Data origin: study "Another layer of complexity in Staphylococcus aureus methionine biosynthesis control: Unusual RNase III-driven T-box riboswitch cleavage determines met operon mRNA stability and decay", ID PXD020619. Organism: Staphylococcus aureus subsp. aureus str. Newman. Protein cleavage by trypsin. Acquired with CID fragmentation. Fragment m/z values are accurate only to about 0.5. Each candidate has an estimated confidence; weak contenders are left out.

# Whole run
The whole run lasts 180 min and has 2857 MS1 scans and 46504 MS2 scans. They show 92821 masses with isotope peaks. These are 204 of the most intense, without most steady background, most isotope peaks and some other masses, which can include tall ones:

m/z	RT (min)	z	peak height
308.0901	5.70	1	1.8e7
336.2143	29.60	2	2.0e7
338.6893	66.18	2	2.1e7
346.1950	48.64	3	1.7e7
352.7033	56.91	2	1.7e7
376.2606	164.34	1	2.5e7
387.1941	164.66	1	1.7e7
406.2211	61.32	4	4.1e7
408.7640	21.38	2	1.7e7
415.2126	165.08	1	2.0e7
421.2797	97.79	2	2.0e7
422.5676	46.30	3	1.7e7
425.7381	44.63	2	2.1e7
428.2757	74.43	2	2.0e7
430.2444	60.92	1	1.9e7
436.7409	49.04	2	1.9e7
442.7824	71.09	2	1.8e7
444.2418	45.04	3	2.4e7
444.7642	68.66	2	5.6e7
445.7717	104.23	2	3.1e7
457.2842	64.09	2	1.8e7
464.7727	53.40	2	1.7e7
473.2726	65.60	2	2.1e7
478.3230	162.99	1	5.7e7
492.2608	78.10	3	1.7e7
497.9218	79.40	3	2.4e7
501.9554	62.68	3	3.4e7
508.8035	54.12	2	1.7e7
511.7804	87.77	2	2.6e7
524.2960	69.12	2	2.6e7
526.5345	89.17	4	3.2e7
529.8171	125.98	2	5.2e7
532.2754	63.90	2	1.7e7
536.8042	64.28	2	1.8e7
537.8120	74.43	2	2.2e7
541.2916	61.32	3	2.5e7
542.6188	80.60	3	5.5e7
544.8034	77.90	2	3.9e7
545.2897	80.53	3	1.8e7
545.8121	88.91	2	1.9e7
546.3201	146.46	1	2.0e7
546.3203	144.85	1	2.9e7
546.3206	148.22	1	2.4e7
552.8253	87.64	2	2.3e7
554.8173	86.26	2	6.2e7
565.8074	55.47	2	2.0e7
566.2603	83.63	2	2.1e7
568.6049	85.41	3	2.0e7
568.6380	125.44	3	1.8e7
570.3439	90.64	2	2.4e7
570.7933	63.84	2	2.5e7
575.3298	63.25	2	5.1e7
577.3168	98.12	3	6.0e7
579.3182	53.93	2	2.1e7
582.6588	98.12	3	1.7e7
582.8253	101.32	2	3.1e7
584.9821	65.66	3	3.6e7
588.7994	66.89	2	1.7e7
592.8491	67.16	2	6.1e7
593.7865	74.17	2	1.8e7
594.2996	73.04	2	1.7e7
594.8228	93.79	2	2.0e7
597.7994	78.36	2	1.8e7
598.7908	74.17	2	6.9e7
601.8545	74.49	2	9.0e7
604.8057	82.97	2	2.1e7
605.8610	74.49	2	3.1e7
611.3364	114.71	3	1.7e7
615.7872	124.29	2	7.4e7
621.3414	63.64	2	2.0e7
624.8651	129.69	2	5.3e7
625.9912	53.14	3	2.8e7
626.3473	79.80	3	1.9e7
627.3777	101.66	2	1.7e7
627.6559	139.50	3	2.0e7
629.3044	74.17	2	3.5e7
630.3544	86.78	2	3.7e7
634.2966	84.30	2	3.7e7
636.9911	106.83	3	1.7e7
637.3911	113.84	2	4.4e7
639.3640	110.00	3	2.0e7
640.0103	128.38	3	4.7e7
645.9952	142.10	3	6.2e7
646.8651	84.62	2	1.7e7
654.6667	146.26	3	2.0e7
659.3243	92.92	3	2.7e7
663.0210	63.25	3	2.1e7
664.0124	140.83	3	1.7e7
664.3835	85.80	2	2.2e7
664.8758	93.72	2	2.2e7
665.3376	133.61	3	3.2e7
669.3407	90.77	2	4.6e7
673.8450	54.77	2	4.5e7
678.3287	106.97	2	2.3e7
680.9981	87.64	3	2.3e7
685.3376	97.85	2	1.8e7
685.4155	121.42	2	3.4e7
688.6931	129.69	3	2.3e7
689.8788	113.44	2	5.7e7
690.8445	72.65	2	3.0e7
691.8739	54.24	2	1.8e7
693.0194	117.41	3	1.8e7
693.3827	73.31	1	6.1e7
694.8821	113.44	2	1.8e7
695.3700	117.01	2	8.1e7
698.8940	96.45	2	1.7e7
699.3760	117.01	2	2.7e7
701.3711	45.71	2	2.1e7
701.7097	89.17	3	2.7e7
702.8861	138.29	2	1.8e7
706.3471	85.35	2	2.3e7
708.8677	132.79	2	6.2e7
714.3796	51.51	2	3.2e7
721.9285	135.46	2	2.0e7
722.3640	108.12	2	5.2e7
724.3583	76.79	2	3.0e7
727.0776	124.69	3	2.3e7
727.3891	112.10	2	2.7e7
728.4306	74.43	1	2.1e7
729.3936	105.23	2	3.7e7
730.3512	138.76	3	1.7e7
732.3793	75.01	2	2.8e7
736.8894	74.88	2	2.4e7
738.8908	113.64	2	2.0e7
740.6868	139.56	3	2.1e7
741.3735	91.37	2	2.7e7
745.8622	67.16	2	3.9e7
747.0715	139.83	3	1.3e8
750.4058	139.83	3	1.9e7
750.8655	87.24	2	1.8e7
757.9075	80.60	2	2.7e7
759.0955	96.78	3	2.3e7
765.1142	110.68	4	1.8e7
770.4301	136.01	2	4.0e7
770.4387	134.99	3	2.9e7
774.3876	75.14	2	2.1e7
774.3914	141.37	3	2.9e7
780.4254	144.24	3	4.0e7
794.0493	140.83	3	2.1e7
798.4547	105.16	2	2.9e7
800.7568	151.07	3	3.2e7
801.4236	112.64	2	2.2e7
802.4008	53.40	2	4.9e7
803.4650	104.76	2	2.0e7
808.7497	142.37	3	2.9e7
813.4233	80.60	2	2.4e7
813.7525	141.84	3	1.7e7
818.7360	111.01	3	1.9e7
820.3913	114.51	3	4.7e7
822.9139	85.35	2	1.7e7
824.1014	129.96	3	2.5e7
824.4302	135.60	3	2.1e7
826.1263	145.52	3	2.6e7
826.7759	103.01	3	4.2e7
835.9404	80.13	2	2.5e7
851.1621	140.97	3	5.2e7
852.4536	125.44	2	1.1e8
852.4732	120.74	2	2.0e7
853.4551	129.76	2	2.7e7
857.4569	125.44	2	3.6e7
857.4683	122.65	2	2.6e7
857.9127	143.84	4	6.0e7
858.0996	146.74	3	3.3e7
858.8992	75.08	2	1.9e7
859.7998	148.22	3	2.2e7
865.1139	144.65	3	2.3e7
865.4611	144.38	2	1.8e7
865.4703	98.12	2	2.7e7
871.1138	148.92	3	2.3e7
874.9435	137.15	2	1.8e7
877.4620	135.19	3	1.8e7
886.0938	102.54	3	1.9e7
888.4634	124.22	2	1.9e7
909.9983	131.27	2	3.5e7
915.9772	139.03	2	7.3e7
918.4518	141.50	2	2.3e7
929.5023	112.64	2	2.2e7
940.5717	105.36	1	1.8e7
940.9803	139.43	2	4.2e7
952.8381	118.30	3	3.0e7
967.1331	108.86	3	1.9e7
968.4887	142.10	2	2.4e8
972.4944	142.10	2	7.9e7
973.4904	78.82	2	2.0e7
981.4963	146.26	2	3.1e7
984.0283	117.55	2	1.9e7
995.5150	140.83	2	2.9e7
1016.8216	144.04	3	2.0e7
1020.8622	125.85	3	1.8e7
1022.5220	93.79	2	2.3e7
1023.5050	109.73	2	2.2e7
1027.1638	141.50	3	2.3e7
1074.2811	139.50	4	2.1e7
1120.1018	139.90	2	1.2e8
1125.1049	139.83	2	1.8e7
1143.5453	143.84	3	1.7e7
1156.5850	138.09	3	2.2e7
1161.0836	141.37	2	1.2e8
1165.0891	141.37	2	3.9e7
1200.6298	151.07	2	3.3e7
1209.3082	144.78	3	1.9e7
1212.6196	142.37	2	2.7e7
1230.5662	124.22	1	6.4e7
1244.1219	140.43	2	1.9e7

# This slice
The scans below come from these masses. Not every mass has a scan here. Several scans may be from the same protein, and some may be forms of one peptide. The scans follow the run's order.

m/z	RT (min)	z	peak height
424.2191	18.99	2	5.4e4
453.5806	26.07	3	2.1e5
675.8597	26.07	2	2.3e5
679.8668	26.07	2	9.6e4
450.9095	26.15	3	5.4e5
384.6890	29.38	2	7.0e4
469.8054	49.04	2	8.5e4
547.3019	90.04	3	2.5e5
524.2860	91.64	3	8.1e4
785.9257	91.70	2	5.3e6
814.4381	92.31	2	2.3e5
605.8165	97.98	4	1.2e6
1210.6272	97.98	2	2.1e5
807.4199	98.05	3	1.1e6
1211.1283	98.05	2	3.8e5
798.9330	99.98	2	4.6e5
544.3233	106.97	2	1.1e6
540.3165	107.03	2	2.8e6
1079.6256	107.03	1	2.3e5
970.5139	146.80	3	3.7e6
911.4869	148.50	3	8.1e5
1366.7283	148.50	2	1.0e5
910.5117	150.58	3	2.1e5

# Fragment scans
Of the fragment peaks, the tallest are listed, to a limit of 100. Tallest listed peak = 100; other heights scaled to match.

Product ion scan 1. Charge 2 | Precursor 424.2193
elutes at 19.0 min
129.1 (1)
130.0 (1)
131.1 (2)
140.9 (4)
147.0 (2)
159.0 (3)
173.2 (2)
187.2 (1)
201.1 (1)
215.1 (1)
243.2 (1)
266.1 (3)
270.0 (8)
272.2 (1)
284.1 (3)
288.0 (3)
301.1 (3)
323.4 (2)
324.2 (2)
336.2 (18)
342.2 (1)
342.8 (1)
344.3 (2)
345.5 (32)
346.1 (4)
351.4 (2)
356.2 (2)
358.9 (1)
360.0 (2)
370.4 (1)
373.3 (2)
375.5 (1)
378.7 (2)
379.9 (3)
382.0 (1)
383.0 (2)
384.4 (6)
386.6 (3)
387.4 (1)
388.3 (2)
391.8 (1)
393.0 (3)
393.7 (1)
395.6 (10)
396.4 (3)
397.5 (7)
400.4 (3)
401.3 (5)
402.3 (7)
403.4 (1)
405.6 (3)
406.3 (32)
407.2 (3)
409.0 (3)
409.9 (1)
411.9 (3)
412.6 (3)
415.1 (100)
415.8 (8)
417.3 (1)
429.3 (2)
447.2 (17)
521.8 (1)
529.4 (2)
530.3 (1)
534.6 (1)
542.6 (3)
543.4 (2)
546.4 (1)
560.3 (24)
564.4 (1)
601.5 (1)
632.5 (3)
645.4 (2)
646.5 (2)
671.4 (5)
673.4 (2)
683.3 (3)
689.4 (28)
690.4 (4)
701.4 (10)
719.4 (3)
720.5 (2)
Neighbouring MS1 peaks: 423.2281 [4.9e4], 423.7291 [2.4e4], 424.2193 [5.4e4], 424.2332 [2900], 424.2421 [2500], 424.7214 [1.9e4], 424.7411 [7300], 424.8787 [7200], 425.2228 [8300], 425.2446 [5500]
Fragment annotation:
| m/z | ion |
|---|---|
| 147.0 | y1 |
| 284.1 | y2 |
| 447.2 | y3 |
| 560.3 | y4 |
| 689.4 | y5 |
| 345.5 | y5 2+ |
| 395.6 | y6 2+ |
| 159.0 | b2 |
| 401.3 | b4 |
| 701.4 | b6 |
| 266.1 | y2-H2O |
| 429.3 | y3-H2O |
| 671.4 | y5-H2O |
| 336.2 | y5-H2O 2+ |
| 270.0 | b3-H2O |
| 683.3 | b6-H2O |
| 415.1 | p-H2O 2+ |
| 690.4 | y5 M+1 |
First choice: GTELYHK, confident, 99%

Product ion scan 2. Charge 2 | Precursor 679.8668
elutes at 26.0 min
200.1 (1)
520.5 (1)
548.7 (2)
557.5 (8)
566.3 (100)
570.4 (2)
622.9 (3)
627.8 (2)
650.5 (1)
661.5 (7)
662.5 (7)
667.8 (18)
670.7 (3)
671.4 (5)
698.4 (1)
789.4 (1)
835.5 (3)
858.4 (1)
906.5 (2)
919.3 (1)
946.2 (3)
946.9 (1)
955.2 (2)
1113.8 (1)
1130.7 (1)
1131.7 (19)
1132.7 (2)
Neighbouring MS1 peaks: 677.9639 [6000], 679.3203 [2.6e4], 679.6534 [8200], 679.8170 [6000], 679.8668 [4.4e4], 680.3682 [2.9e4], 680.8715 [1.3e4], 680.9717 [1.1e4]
Fragment annotation:
| m/z | ion |
|---|---|
| 570.4 | y5 |
| 835.5 | y7 |
| 906.5 | y8 |
| 1131.7 | y10 |
| 566.3 | y10 2+ |
| 622.9 | y11 2+ |
| 661.5 | b6 |
| 789.4 | b7 |
| 557.5 | y10-H2O 2+ |
| 858.4 | b8-H2O |
| 1132.7 | y10 M+1 |
First choice: NIPQAHQSLTNK(+8.01), confident, 99%

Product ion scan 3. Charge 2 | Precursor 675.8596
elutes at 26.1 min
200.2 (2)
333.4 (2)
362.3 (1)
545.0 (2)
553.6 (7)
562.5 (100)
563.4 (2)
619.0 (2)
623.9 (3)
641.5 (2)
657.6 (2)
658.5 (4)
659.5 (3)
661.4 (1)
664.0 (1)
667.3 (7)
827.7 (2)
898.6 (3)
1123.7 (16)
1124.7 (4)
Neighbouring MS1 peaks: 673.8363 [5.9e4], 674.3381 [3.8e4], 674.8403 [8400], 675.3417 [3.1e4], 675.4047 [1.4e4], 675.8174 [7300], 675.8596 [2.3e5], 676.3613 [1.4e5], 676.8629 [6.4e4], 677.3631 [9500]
Relative to scan 2, the neutral mass is about 8.01 Da lighter. The peaks in common include that scan's b6. Shifted by that mass, divided by the ion's charge: that scan's y5 to 562.5, y7 to 827.7, y8 to 898.6, y10 to 1123.7, y11 2+ to 619.0.
Fragment annotation:
| m/z | ion |
|---|---|
| 362.3 | y3 |
| 562.5 | y5 |
| 827.7 | y7 |
| 898.6 | y8 |
| 1123.7 | y10 |
| 619.0 | y11 2+ |
| 661.4 | b6 |
| 553.6 | y10-H2O 2+ |
| 563.4 | y5 M+1 |
| 1124.7 | y10 M+1 |
First choice: NIPQAHQSLTNK, confident, 99%

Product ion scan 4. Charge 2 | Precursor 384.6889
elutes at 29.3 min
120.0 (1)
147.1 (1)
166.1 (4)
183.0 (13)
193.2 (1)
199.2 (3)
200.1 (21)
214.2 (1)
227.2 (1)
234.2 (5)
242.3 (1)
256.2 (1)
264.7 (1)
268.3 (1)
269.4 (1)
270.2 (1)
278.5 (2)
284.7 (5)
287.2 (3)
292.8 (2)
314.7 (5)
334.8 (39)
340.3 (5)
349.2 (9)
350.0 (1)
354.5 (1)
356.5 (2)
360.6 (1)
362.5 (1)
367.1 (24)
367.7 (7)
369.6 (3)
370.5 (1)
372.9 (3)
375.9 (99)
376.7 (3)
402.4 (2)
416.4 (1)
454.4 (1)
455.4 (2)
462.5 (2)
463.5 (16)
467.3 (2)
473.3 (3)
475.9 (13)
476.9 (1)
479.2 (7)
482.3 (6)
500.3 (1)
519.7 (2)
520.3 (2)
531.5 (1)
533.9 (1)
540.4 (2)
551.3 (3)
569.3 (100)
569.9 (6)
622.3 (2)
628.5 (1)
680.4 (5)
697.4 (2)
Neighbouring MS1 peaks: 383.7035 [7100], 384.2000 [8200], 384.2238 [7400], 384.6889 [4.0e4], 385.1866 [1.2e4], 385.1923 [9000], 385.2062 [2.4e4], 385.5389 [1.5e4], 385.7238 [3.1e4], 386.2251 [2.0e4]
Fragment annotation:
| m/z | ion |
|---|---|
| 482.3 | y4 |
| 569.3 | y5 |
| 349.2 | y6 2+ |
| 200.1 | b2 |
| 287.2 | b3 |
| 551.3 | y5-H2O |
| 680.4 | y6-NH3 |
| 183.0 | b2-NH3 |
| 473.3 | b5-H2O |
| 375.9 | p-H2O 2+ |
First choice: AQSFGMK, confident, 99%

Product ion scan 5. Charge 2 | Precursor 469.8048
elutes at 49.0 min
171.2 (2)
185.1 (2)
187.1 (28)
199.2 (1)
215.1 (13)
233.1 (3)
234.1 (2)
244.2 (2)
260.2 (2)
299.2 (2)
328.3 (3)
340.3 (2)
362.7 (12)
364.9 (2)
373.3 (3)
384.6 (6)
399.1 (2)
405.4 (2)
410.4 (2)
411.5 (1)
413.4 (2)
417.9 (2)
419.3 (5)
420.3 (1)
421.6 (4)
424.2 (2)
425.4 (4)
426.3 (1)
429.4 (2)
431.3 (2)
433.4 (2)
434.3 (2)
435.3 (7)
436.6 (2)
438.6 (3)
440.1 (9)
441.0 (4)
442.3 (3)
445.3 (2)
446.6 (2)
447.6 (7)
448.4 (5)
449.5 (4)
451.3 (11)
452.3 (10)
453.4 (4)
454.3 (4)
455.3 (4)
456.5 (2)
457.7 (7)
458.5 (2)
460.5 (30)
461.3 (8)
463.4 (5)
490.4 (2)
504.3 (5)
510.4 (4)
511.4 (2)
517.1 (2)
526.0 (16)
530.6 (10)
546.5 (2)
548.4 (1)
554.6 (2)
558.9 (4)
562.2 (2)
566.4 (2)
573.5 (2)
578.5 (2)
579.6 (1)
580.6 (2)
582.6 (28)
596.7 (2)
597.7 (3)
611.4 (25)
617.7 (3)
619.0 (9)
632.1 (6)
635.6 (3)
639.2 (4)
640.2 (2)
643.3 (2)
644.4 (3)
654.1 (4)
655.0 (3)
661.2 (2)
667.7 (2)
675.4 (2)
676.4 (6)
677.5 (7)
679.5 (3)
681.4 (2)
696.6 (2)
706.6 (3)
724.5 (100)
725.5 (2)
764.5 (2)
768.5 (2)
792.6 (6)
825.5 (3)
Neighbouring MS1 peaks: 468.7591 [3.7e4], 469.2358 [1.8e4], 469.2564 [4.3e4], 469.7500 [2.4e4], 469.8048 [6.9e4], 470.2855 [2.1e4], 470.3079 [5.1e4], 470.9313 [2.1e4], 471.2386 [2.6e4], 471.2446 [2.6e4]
Fragment annotation:
| m/z | ion |
|---|---|
| 373.3 | y3 |
| 510.4 | y4 |
| 611.4 | y5 |
| 724.5 | y6 |
| 362.7 | y6 2+ |
| 215.1 | b2 |
| 328.3 | b3 |
| 679.5 | b6 |
| 792.6 | b7 |
| 187.1 | a2 |
| 460.5 | p-H2O 2+ |
| 725.5 | y6 M+1 |
First choice: TIITHILK, confident, 99%

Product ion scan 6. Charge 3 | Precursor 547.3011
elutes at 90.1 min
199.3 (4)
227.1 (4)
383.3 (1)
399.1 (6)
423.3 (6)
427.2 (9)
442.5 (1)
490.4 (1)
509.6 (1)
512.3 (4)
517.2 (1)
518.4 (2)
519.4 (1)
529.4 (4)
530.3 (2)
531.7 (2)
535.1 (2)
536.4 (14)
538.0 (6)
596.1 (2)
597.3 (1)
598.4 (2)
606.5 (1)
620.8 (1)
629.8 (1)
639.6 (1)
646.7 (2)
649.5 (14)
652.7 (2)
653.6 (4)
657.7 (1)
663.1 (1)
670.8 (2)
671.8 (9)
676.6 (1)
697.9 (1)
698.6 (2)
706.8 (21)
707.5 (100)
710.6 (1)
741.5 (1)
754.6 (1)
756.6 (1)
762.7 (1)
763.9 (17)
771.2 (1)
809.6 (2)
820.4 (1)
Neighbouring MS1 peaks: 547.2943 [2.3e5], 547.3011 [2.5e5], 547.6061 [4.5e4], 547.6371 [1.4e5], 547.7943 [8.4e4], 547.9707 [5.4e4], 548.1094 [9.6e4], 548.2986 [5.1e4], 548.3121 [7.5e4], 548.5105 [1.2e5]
Fragment annotation:
| m/z | ion |
|---|---|
| 598.4 | y10 2+ |
| 671.8 | y11 2+ |
| 763.9 | y13 2+ |
| 227.1 | b2 |
| 427.2 | b4-H2O |
| 199.3 | a2 |
| 707.5 | y6 or y12 2+ |
First choice: ILAFDPYLTDEK(+8.01)AK(+8.01), confident, 98%

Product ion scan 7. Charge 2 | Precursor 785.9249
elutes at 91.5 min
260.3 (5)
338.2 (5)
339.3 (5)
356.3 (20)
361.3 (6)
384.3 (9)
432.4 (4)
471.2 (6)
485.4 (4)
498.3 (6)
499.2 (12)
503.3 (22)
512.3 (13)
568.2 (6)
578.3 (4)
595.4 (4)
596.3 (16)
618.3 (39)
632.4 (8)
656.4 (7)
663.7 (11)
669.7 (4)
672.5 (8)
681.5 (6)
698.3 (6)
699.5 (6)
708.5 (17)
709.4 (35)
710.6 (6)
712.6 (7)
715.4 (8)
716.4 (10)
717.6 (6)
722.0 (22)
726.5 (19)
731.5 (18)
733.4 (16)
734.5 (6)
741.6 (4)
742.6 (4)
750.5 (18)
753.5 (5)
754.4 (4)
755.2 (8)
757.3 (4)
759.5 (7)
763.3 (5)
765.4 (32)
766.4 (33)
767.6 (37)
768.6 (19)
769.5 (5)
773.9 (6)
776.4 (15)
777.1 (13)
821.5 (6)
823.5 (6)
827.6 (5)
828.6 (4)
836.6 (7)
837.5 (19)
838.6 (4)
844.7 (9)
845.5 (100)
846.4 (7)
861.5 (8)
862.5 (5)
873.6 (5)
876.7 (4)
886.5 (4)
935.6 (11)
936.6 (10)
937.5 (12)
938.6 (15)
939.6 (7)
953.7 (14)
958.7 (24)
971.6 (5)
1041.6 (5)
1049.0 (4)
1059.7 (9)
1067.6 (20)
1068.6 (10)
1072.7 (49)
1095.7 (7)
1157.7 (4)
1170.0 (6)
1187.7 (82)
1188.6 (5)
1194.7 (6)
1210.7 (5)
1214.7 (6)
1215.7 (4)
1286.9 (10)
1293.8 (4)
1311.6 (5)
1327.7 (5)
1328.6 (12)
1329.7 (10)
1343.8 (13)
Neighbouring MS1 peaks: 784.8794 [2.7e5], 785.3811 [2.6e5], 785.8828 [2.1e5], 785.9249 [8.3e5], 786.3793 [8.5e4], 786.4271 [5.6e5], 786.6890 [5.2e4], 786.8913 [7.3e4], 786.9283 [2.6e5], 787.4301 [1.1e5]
Fragment annotation:
| m/z | ion |
|---|---|
| 260.3 | y2 |
| 361.3 | y3 |
| 432.4 | y4 |
| 503.3 | y5 |
| 618.3 | y6 |
| 731.5 | y7 |
| 845.5 | y8 |
| 958.7 | y9 |
| 1072.7 | y10 |
| 1187.7 | y11 |
| 1286.9 | y12 |
| 1343.8 | y13 |
| 672.5 | y13 2+ |
| 722.0 | y14 2+ |
| 750.5 | y15 2+ |
| 384.3 | b5 |
| 499.2 | b6 |
| 726.5 | b8 |
| 953.7 | b10 |
| 1210.7 | b13 |
| 1311.6 | b14 |
| 485.4 | y5-H2O |
| 827.6 | y8-H2O |
| 595.4 | b7-H2O |
| 596.3 | b7-NH3 |
| 708.5 | b8-H2O |
| 709.4 | b8-NH3 |
| 823.5 | b9-NH3 |
| 935.6 | b10-H2O |
| 1293.8 | b14-H2O |
| 356.3 | a5 |
| 777.1 | p-H2O 2+ |
| 710.6 | b8-NH3 M+1 |
| 846.4 | y8 M+1 |
| 1188.6 | y11 M+1 |
First choice: AGVGVDNINIDAATLK, confident, 99%

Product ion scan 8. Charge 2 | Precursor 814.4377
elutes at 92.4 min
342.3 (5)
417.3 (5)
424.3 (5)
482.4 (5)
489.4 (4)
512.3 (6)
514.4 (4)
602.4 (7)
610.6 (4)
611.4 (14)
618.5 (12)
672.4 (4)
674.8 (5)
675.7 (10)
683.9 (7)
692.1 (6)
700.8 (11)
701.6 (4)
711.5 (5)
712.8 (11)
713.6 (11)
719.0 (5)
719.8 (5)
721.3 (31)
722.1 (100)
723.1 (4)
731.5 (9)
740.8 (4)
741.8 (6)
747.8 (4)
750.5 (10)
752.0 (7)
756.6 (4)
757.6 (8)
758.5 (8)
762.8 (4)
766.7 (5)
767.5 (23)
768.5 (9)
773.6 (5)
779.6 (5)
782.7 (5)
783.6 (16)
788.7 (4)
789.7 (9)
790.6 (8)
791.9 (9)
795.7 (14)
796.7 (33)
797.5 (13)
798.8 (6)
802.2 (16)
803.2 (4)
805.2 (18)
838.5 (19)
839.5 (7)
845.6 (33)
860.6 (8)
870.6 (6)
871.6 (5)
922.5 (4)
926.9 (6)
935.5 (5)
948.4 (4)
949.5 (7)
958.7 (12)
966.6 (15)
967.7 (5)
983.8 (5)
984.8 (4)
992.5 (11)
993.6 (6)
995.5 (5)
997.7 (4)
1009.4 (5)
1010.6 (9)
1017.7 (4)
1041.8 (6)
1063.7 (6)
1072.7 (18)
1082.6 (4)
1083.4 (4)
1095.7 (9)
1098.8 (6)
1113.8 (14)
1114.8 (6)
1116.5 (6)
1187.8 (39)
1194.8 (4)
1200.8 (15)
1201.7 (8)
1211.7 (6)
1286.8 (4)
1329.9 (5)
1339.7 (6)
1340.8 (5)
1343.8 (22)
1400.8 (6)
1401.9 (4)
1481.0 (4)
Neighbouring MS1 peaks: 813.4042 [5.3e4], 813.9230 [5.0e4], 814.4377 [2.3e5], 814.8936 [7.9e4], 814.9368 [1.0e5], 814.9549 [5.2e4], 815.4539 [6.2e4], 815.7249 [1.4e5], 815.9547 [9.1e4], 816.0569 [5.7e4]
Relative to scan 7, this peptide measures about 57.03 Da heavier. The peaks in common include scan 7's y8, y9, y10, y11, y12, y13, y14 2+ and y15 2+. Moved by the same mass: scan 7's b8 to 783.6, b10 to 1010.6.
Fragment annotation:
| m/z | ion |
|---|---|
| 618.5 | y6 |
| 731.5 | y7 |
| 845.6 | y8 |
| 958.7 | y9 |
| 1072.7 | y10 |
| 1187.8 | y11 |
| 1286.8 | y12 |
| 1343.8 | y13 |
| 722.1 | y14 2+ |
| 750.5 | y15 2+ |
| 342.3 | b4 |
| 783.6 | b8 |
| 1010.6 | b10 |
| 713.6 | y7-H2O |
First choice: (+57.02)-AGVGVDNINIDAATLK, leaning, 75%

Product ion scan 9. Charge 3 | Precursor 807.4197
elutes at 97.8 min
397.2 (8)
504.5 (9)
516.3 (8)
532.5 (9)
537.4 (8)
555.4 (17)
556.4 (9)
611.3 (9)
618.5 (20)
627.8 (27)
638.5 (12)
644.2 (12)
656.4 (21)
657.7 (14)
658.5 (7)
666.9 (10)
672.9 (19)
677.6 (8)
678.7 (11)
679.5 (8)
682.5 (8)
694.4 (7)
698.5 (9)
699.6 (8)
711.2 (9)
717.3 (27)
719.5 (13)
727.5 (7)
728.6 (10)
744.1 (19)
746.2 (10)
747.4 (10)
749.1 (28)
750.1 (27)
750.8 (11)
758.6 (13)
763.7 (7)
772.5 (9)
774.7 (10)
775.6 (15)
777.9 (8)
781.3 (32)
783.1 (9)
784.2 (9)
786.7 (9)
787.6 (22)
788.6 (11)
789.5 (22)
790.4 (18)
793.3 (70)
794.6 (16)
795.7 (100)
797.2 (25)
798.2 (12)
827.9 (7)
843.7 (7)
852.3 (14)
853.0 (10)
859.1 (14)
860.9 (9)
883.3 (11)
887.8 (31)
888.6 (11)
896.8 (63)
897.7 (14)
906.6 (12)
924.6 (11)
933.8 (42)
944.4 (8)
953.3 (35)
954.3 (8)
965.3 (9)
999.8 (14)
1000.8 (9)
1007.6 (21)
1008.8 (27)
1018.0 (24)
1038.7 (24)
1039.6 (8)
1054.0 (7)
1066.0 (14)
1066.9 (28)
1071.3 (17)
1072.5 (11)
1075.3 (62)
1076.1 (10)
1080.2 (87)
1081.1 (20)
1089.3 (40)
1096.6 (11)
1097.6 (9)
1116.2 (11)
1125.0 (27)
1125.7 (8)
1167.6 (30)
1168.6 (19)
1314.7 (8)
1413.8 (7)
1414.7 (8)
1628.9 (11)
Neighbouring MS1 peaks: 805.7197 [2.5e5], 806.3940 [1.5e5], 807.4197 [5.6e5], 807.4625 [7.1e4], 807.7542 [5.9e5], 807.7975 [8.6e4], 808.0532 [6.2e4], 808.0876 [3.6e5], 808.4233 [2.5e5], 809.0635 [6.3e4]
Fragment annotation:
| m/z | ion |
|---|---|
| 555.4 | y5 |
| 656.4 | y6 |
| 793.3 | y7 |
| 397.2 | y7 2+ |
| 906.6 | y8 |
| 1007.6 | y9 |
| 504.5 | y9 2+ |
| 627.8 | y11 2+ |
| 728.6 | y13 2+ |
| 797.2 | y14 2+ |
| 860.9 | y15 2+ |
| 896.8 | y16 2+ |
| 953.3 | y17 2+ |
| 1018.0 | y18 2+ |
| 1075.3 | y19 2+ |
| 717.3 | y19 3+ |
| 1125.0 | y20 2+ |
| 516.3 | b5 |
| 965.3 | b9 |
| 1167.6 | b11 |
| 1314.7 | b12 |
| 1413.8 | b13 |
| 883.3 | b16 2+ |
| 933.8 | b17 2+ |
| 1038.7 | b19 2+ |
| 1089.3 | b20 2+ |
| 537.4 | y5-H2O |
| 638.5 | y6-H2O |
| 611.3 | b6-H2O |
| 682.5 | b7-H2O |
| 698.5 | b13-H2O 2+ |
| 924.6 | b17-H2O 2+ |
| 1080.2 | b20-H2O 2+ |
| 1168.6 | b11 M+1 |
First choice: ATVDEIAQHSDFVTLHTPLTPK, confident, 99%

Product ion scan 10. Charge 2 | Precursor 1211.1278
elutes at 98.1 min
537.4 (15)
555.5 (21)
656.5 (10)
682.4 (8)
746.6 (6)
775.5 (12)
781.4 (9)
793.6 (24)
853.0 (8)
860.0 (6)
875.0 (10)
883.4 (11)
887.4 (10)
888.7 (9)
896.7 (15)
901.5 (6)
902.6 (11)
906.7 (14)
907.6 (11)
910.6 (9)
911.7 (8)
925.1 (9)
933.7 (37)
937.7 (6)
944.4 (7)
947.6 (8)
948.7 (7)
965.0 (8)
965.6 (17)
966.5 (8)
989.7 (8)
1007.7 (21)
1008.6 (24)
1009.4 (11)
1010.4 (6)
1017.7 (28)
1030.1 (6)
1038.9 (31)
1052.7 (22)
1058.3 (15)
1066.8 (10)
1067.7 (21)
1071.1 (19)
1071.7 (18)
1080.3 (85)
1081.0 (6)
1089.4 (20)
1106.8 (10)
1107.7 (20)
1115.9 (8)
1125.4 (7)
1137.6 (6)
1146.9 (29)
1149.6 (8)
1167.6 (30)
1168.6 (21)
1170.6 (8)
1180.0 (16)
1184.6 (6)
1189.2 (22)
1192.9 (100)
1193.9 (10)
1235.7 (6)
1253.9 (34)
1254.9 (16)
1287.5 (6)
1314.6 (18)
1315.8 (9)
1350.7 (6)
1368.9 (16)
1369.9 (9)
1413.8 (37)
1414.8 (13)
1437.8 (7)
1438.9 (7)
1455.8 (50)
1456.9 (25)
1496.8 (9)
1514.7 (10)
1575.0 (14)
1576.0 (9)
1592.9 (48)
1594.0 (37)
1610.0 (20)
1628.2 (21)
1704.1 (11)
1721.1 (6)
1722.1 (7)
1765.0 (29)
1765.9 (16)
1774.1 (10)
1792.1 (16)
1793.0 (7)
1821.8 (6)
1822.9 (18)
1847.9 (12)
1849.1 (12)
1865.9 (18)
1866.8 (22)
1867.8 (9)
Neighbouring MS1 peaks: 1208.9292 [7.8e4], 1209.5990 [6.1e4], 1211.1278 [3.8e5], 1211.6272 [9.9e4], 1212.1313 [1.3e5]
Fragment annotation:
| m/z | ion |
|---|---|
| 555.5 | y5 |
| 656.5 | y6 |
| 793.6 | y7 |
| 906.7 | y8 |
| 1007.7 | y9 |
| 1106.8 | y10 |
| 1253.9 | y11 |
| 1368.9 | y12 |
| 1455.8 | y13 |
| 1592.9 | y14 |
| 1721.1 | y15 |
| 1792.1 | y16 |
| 896.7 | y16 2+ |
| 1017.7 | y18 2+ |
| 965.6 | b9 |
| 1052.7 | b10 |
| 1167.6 | b11 |
| 1314.6 | b12 |
| 1413.8 | b13 |
| 1514.7 | b14 |
| 1765.0 | b16 |
| 1865.9 | b17 |
| 933.7 | b17 2+ |
| 1038.9 | b19 2+ |
| 537.4 | y5-H2O |
| 775.5 | y7-H2O |
| 989.7 | y9-H2O |
| 1235.7 | y11-H2O |
| 1437.8 | y13-H2O |
| 1575.0 | y14-H2O |
| 682.4 | b7-H2O |
| 947.6 | b9-H2O |
| 1149.6 | b11-H2O |
| 1496.8 | b14-H2O |
| 1610.0 | b15-H2O |
| 1847.9 | b17-H2O |
| 1080.3 | b20-H2O 2+ |
| 937.7 | a9 |
| 966.5 | b9 M+1 |
| 1168.6 | b11 M+1 |
| 1254.9 | y11 M+1 |
| 1315.8 | b12 M+1 |
| 1369.9 | y12 M+1 |
| 1414.8 | b13 M+1 |
| 1456.9 | y13 M+1 |
| 1576.0 | y14-H2O M+1 |
| 1594.0 | y14 M+1 |
| 1722.1 | y15 M+1 |
| 1765.9 | b16 M+1 |
| 1793.0 | y16 M+1 |
| 1849.1 | b17-H2O M+1 |
| 1866.8 | b17 M+1 |
First choice: ATVDEIAQHSDFVTLHTPLTPK picked at isotope +1, confident, 99%

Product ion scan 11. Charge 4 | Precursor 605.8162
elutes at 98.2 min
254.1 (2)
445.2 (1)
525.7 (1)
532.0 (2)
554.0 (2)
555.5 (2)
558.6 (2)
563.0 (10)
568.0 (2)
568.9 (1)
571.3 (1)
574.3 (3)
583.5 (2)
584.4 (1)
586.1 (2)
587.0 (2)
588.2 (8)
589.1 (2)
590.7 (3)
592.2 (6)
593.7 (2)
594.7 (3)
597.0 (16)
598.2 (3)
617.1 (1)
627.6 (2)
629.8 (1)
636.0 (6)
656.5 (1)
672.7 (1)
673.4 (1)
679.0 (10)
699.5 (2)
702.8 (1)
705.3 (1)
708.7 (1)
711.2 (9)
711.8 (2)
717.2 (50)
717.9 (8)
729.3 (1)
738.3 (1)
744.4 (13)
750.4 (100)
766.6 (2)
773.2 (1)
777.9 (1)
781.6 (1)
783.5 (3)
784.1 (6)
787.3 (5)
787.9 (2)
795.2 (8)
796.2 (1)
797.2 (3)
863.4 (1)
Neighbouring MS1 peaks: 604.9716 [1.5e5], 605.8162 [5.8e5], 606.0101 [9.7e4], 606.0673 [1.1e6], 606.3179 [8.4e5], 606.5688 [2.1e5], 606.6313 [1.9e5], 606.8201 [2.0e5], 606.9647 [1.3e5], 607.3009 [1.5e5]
Fragment annotation:
| m/z | ion |
|---|---|
| 797.2 | y14 2+ |
| 679.0 | y18 3+ |
| 717.2 | y19 3+ |
| 750.4 | y20 3+ |
| 787.9 | y14-H2O 2+ |
| 711.2 | y19-H2O 3+ |
| 744.4 | y20-H2O 3+ or y20-NH3 3+ |
First choice: ATVDEIAQHSDFVTLHTPLTPK, confident, 98%

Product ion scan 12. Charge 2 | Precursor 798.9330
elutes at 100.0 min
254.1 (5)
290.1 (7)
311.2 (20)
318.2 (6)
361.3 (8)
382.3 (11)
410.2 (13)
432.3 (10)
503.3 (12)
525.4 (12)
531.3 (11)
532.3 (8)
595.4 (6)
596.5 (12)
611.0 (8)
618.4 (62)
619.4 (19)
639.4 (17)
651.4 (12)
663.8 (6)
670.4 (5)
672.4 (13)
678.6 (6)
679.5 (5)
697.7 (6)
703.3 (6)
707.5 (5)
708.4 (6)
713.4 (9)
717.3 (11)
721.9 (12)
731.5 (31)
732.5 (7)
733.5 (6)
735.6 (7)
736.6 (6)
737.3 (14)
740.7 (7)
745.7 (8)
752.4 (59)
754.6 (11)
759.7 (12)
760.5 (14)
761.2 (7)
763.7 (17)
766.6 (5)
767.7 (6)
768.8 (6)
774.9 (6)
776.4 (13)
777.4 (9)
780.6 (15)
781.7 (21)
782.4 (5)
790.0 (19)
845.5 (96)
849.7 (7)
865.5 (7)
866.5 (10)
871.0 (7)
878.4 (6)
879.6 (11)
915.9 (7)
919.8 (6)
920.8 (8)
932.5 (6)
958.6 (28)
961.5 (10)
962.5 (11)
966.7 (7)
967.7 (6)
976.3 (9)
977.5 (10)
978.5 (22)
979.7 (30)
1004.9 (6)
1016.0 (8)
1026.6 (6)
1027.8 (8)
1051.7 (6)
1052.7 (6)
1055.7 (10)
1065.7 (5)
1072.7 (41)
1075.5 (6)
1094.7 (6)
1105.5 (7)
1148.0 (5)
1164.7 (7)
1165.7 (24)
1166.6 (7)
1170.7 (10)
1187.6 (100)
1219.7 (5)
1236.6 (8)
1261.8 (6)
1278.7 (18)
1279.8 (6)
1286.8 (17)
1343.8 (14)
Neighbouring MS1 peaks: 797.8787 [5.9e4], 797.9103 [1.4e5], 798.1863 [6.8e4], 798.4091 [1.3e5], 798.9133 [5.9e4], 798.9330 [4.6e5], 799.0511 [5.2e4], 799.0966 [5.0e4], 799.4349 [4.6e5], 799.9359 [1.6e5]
Compared with scan 7, the neutral mass is about 26.02 Da heavier. The peaks in common include that scan's y8, y9, y10, y11, y12, y13, y13 2+ and y14 2+. Shifted by that mass: scan 7's b5 to 410.2, b6 to 525.4, b8 to 752.4, b10 to 979.7, b13 to 1236.6.
Fragment annotation:
| m/z | ion |
|---|---|
| 361.3 | y3 |
| 432.3 | y4 |
| 503.3 | y5 |
| 618.4 | y6 |
| 731.5 | y7 |
| 845.5 | y8 |
| 958.6 | y9 |
| 1072.7 | y10 |
| 1187.6 | y11 |
| 1286.8 | y12 |
| 1343.8 | y13 |
| 672.4 | y13 2+ |
| 721.9 | y14 2+ |
| 254.1 | b3 |
| 311.2 | b4 |
| 410.2 | b5 |
| 525.4 | b6 |
| 639.4 | b7 |
| 752.4 | b8 |
| 866.5 | b9 |
| 979.7 | b10 |
| 1094.7 | b11 |
| 1165.7 | b12 |
| 1236.6 | b13 |
| 713.4 | y7-H2O |
| 1055.7 | y10-NH3 |
| 1170.7 | y11-NH3 |
| 961.5 | b10-H2O |
| 962.5 | b10-NH3 |
| 1219.7 | b13-NH3 |
| 382.3 | a5 |
| 790.0 | p-H2O 2+ |
| 619.4 | y6 M+1 |
| 732.5 | y7 M+1 |
| 1166.6 | b12 M+1 |
First choice: (+26.02)-AGVGVDNINIDAATLK, fairly confident, 85%

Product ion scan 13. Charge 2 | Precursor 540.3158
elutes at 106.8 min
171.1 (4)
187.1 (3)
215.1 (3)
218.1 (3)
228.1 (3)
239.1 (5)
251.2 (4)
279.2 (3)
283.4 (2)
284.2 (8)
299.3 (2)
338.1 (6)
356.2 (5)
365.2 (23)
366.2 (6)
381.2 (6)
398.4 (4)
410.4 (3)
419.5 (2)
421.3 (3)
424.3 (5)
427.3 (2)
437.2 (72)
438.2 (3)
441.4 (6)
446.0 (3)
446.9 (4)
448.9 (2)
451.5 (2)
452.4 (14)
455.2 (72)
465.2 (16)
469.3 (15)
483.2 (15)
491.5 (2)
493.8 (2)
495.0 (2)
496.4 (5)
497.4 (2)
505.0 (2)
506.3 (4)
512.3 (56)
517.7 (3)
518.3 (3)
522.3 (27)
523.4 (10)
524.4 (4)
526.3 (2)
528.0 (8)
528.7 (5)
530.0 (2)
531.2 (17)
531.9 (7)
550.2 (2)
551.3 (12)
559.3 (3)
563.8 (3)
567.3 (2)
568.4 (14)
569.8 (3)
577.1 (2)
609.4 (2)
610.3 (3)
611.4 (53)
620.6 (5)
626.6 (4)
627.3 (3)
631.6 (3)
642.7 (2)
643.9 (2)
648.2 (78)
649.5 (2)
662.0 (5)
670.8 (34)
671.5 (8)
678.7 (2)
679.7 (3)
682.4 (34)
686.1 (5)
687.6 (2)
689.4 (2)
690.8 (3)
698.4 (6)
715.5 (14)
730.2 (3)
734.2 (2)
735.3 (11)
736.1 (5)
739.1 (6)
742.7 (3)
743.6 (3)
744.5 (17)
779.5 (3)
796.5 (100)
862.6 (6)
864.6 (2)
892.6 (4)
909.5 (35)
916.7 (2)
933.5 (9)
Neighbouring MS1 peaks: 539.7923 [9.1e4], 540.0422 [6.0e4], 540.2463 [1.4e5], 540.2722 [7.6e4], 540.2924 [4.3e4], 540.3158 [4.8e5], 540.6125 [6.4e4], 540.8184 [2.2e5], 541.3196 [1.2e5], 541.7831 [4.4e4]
Fragment annotation:
| m/z | ion |
|---|---|
| 218.1 | y2 |
| 365.2 | y3 |
| 512.3 | y4 |
| 611.4 | y5 |
| 682.4 | y6 |
| 796.5 | y7 |
| 909.5 | y8 |
| 455.2 | y8 2+ |
| 171.1 | b2 |
| 284.2 | b3 |
| 398.4 | b4 |
| 469.3 | b5 |
| 568.4 | b6 |
| 715.5 | b7 |
| 862.6 | b8 |
| 933.5 | b9 |
| 381.2 | b4-NH3 |
| 452.4 | b5-NH3 |
| 551.3 | b6-NH3 |
| 698.4 | b7-NH3 |
| 531.2 | p-H2O 2+ |
| 366.2 | y3 M+1 |
First choice: GLINAVFFAK, confident, 99%

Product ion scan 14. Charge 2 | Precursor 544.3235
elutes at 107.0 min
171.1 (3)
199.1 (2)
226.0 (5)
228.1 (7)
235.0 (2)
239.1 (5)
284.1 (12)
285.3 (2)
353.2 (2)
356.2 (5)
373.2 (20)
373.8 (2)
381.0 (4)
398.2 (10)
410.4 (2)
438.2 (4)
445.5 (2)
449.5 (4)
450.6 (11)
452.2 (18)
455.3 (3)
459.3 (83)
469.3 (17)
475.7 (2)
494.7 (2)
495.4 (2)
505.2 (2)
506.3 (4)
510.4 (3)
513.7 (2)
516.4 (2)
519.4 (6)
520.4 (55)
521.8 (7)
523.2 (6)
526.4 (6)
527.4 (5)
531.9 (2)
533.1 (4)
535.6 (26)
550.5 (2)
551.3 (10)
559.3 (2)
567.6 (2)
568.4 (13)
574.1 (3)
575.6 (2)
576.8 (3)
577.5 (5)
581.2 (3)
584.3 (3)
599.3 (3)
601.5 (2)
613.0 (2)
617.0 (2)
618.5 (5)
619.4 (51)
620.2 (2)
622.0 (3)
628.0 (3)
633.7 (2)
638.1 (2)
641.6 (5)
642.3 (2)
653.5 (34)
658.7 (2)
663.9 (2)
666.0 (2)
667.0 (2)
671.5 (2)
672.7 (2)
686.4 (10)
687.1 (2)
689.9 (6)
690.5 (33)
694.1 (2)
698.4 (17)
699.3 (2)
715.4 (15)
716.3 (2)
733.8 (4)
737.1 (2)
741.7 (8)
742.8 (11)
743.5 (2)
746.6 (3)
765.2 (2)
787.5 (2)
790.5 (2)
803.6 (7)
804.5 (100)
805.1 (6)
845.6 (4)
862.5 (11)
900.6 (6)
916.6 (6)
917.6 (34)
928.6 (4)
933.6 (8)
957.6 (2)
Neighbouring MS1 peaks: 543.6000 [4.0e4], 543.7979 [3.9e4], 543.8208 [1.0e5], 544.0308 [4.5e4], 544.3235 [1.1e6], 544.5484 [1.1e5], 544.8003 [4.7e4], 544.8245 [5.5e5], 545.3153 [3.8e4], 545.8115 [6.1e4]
Against scan 13, the neutral mass is about 8.02 Da heavier. Recurring here: that scan's b2, b3, b4, b5, b6, b7, b8 and b9. Moved by the same mass: that scan's y3 to 373.2, y4 to 520.4, y5 to 619.4, y6 to 690.5, y7 to 804.5.
Fragment annotation:
| m/z | ion |
|---|---|
| 373.2 | y3 |
| 520.4 | y4 |
| 619.4 | y5 |
| 690.5 | y6 |
| 804.5 | y7 |
| 917.6 | y8 |
| 459.3 | y8 2+ |
| 171.1 | b2 |
| 284.1 | b3 |
| 398.2 | b4 |
| 469.3 | b5 |
| 568.4 | b6 |
| 715.4 | b7 |
| 862.5 | b8 |
| 933.6 | b9 |
| 356.2 | y3-NH3 |
| 900.6 | y8-NH3 |
| 452.2 | b5-NH3 |
| 551.3 | b6-NH3 |
| 698.4 | b7-NH3 |
| 845.6 | b8-NH3 |
| 916.6 | b9-NH3 |
| 535.6 | p-H2O 2+ |
| 620.2 | y5 M+1 |
| 699.3 | b7-NH3 M+1 |
| 716.3 | b7 M+1 |
First choice: GLINAVFFAK(+8.01), confident, 99%

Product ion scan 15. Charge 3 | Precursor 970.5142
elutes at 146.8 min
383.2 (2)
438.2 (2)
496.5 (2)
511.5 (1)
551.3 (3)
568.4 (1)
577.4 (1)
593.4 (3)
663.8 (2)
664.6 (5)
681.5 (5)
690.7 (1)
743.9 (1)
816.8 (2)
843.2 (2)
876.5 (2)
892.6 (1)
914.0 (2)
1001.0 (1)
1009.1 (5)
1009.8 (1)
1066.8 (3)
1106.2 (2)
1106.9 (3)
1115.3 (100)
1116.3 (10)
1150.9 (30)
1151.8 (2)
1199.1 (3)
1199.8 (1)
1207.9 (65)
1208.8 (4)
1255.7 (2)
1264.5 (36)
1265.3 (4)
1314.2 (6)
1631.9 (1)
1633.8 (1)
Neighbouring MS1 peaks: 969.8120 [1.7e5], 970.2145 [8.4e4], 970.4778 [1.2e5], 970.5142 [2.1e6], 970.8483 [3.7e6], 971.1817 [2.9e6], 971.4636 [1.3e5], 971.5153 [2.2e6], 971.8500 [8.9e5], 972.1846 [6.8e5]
Fragment annotation:
| m/z | ion |
|---|---|
| 1631.9 | y15 |
| 1009.1 | y19 2+ |
| 1066.8 | y20 2+ |
| 1115.3 | y21 2+ |
| 1150.9 | y22 2+ |
| 1207.9 | y23 2+ |
| 1264.5 | y24 2+ |
| 843.2 | y24 3+ |
| 914.0 | y26 3+ |
| 496.5 | b5 |
| 681.5 | b7 |
| 1106.2 | y21-H2O 2+ |
| 593.4 | b6-NH3 |
| 664.6 | b7-NH3 |
First choice: GILVINAPDGNTISATEHTLAMLLSMAR, fairly confident, 90%

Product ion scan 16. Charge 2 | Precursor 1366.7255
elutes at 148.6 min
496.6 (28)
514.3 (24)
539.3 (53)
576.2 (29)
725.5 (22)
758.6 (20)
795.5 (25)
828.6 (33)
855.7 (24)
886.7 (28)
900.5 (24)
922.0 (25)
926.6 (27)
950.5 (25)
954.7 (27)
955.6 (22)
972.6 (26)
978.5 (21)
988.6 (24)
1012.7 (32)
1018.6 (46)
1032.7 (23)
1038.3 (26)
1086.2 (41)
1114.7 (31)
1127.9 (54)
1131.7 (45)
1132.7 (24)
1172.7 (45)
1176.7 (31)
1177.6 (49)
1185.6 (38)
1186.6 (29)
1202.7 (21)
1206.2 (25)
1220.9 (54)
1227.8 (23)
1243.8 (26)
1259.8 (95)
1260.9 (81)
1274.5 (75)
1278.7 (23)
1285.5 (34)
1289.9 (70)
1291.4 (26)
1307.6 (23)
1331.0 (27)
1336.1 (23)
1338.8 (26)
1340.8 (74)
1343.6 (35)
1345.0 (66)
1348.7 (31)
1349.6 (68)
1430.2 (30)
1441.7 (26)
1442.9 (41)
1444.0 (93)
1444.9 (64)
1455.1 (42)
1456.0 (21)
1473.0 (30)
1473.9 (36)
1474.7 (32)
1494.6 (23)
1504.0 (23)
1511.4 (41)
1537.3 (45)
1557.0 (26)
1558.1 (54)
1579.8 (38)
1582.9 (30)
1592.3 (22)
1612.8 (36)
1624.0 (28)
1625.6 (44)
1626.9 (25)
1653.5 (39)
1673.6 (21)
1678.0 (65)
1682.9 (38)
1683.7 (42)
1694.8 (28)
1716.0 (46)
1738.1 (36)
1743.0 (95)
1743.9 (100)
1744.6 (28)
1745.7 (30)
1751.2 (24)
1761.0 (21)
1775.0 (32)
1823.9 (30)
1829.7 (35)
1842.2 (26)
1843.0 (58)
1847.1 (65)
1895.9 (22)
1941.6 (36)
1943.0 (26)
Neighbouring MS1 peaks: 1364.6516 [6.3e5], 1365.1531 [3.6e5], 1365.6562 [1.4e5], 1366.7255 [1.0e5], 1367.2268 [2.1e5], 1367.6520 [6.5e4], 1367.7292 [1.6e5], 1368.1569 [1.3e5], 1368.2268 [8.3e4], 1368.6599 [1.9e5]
Fragment annotation:
| m/z | ion |
|---|---|
| 539.3 | y5 |
| 1018.6 | y9 |
| 1131.7 | y10 |
| 1259.8 | y11 |
| 1444.0 | y13 |
| 1557.0 | y14 |
| 1743.0 | y16 |
| 1842.2 | y17 |
| 1943.0 | y18 |
| 1176.7 | b11 |
| 1289.9 | b12 |
| 1473.9 | b14 |
| 972.6 | b9-H2O |
| 1132.7 | y10 M+1 |
| 1260.9 | y11 M+1 |
| 1444.9 | y13 M+1 |
| 1743.9 | y16 M+1 |
First choice: SFINLSQTVGELAIQLMYNAPSSIK(+8.01), fairly confident, 85%

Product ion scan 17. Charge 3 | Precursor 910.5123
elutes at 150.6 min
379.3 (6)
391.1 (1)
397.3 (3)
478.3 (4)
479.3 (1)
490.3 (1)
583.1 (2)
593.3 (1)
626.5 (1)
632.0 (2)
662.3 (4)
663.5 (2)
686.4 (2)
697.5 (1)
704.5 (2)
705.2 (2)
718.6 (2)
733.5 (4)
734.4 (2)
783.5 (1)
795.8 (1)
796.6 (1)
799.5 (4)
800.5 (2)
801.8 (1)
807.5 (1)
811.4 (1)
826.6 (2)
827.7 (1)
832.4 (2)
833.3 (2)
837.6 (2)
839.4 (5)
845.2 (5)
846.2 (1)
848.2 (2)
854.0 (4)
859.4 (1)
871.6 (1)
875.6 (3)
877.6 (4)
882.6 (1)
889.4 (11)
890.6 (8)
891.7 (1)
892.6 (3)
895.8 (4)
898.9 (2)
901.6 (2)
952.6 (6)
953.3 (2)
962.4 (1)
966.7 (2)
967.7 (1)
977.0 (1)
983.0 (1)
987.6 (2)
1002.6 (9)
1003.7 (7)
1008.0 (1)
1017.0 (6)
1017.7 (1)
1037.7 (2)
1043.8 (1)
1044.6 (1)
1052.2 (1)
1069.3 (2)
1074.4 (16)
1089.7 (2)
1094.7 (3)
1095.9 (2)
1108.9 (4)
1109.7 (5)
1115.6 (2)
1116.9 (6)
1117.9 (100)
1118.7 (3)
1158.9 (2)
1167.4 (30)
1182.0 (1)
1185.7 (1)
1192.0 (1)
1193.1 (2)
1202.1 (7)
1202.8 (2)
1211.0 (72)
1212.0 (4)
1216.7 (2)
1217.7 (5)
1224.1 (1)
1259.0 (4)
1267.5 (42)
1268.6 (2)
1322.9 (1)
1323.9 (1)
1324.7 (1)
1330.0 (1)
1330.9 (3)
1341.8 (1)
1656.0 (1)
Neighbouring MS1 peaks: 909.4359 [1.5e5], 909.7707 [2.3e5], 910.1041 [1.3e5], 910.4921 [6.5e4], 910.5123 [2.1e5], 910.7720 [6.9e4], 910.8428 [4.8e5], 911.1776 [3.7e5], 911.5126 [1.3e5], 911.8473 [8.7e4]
Fragment annotation:
| m/z | ion |
|---|---|
| 1037.7 | y10 |
| 1094.7 | y11 |
| 952.6 | y18 2+ |
| 1017.0 | y19 2+ |
| 1074.4 | y20 2+ |
| 1117.9 | y21 2+ |
| 1167.4 | y22 2+ |
| 1211.0 | y23 2+ |
| 1267.5 | y24 2+ |
| 397.3 | b4 |
| 826.6 | b8 |
| 704.5 | b13 2+ |
| 379.3 | b4-H2O |
| 478.3 | b5-H2O |
| 889.4 | b17-NH3 2+ |
| 479.3 | b5-H2O M+1 |
| 827.7 | b8 M+1 |
| 1095.9 | y11 M+1 |
First choice: (+26.02)-VAISVSNEIIEILIDGTVTHAVNAPK, fairly confident, 85%

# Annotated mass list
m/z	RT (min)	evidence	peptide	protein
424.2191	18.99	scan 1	GTELYHK	serA
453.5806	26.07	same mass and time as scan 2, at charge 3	NIPQAHQSLTNK(+8.01)	serA
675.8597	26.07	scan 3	NIPQAHQSLTNK	serA
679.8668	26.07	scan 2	NIPQAHQSLTNK(+8.01)	serA
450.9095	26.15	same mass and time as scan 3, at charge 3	NIPQAHQSLTNK	serA
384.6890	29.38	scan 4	AQSFGMK	serA
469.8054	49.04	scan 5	TIITHILK	serA
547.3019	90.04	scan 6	ILAFDPYLTDEK(+8.01)AK(+8.01)	serA
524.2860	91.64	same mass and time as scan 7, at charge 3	AGVGVDNINIDAATLK	serA
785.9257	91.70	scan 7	AGVGVDNINIDAATLK	serA
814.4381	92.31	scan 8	(+57.02)-AGVGVDNINIDAATLK (uncertain)	serA, if the peptide is right
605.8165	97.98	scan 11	ATVDEIAQHSDFVTLHTPLTPK	serA
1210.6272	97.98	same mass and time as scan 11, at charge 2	ATVDEIAQHSDFVTLHTPLTPK	serA
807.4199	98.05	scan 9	ATVDEIAQHSDFVTLHTPLTPK	serA
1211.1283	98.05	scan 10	ATVDEIAQHSDFVTLHTPLTPK picked at isotope +1	serA
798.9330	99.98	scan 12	(+26.02)-AGVGVDNINIDAATLK	serA
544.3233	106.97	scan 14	GLINAVFFAK(+8.01)	serA
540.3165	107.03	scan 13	GLINAVFFAK	serA
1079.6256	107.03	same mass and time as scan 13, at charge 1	GLINAVFFAK	serA
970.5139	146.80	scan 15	GILVINAPDGNTISATEHTLAMLLSMAR	serA
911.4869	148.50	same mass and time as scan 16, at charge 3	SFINLSQTVGELAIQLMYNAPSSIK(+8.01)	serA
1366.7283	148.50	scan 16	SFINLSQTVGELAIQLMYNAPSSIK(+8.01)	serA
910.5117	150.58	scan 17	(+26.02)-VAISVSNEIIEILIDGTVTHAVNAPK	serA

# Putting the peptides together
- Scans 1, 2, 3, 4, 5, 6, 7, 9, 10, 11, 12, 13, 14, 15, 16 and 17: 11 peptides of D-3-phosphoglycerate dehydrogenase (serA, A0A0H3KDB7). These scans cover residues 74-129, 138-144, 162-182, 189-210, 213-222, 293-318, 330-354 and 372-379 of its 534 residues. Scan 8 may belong here too.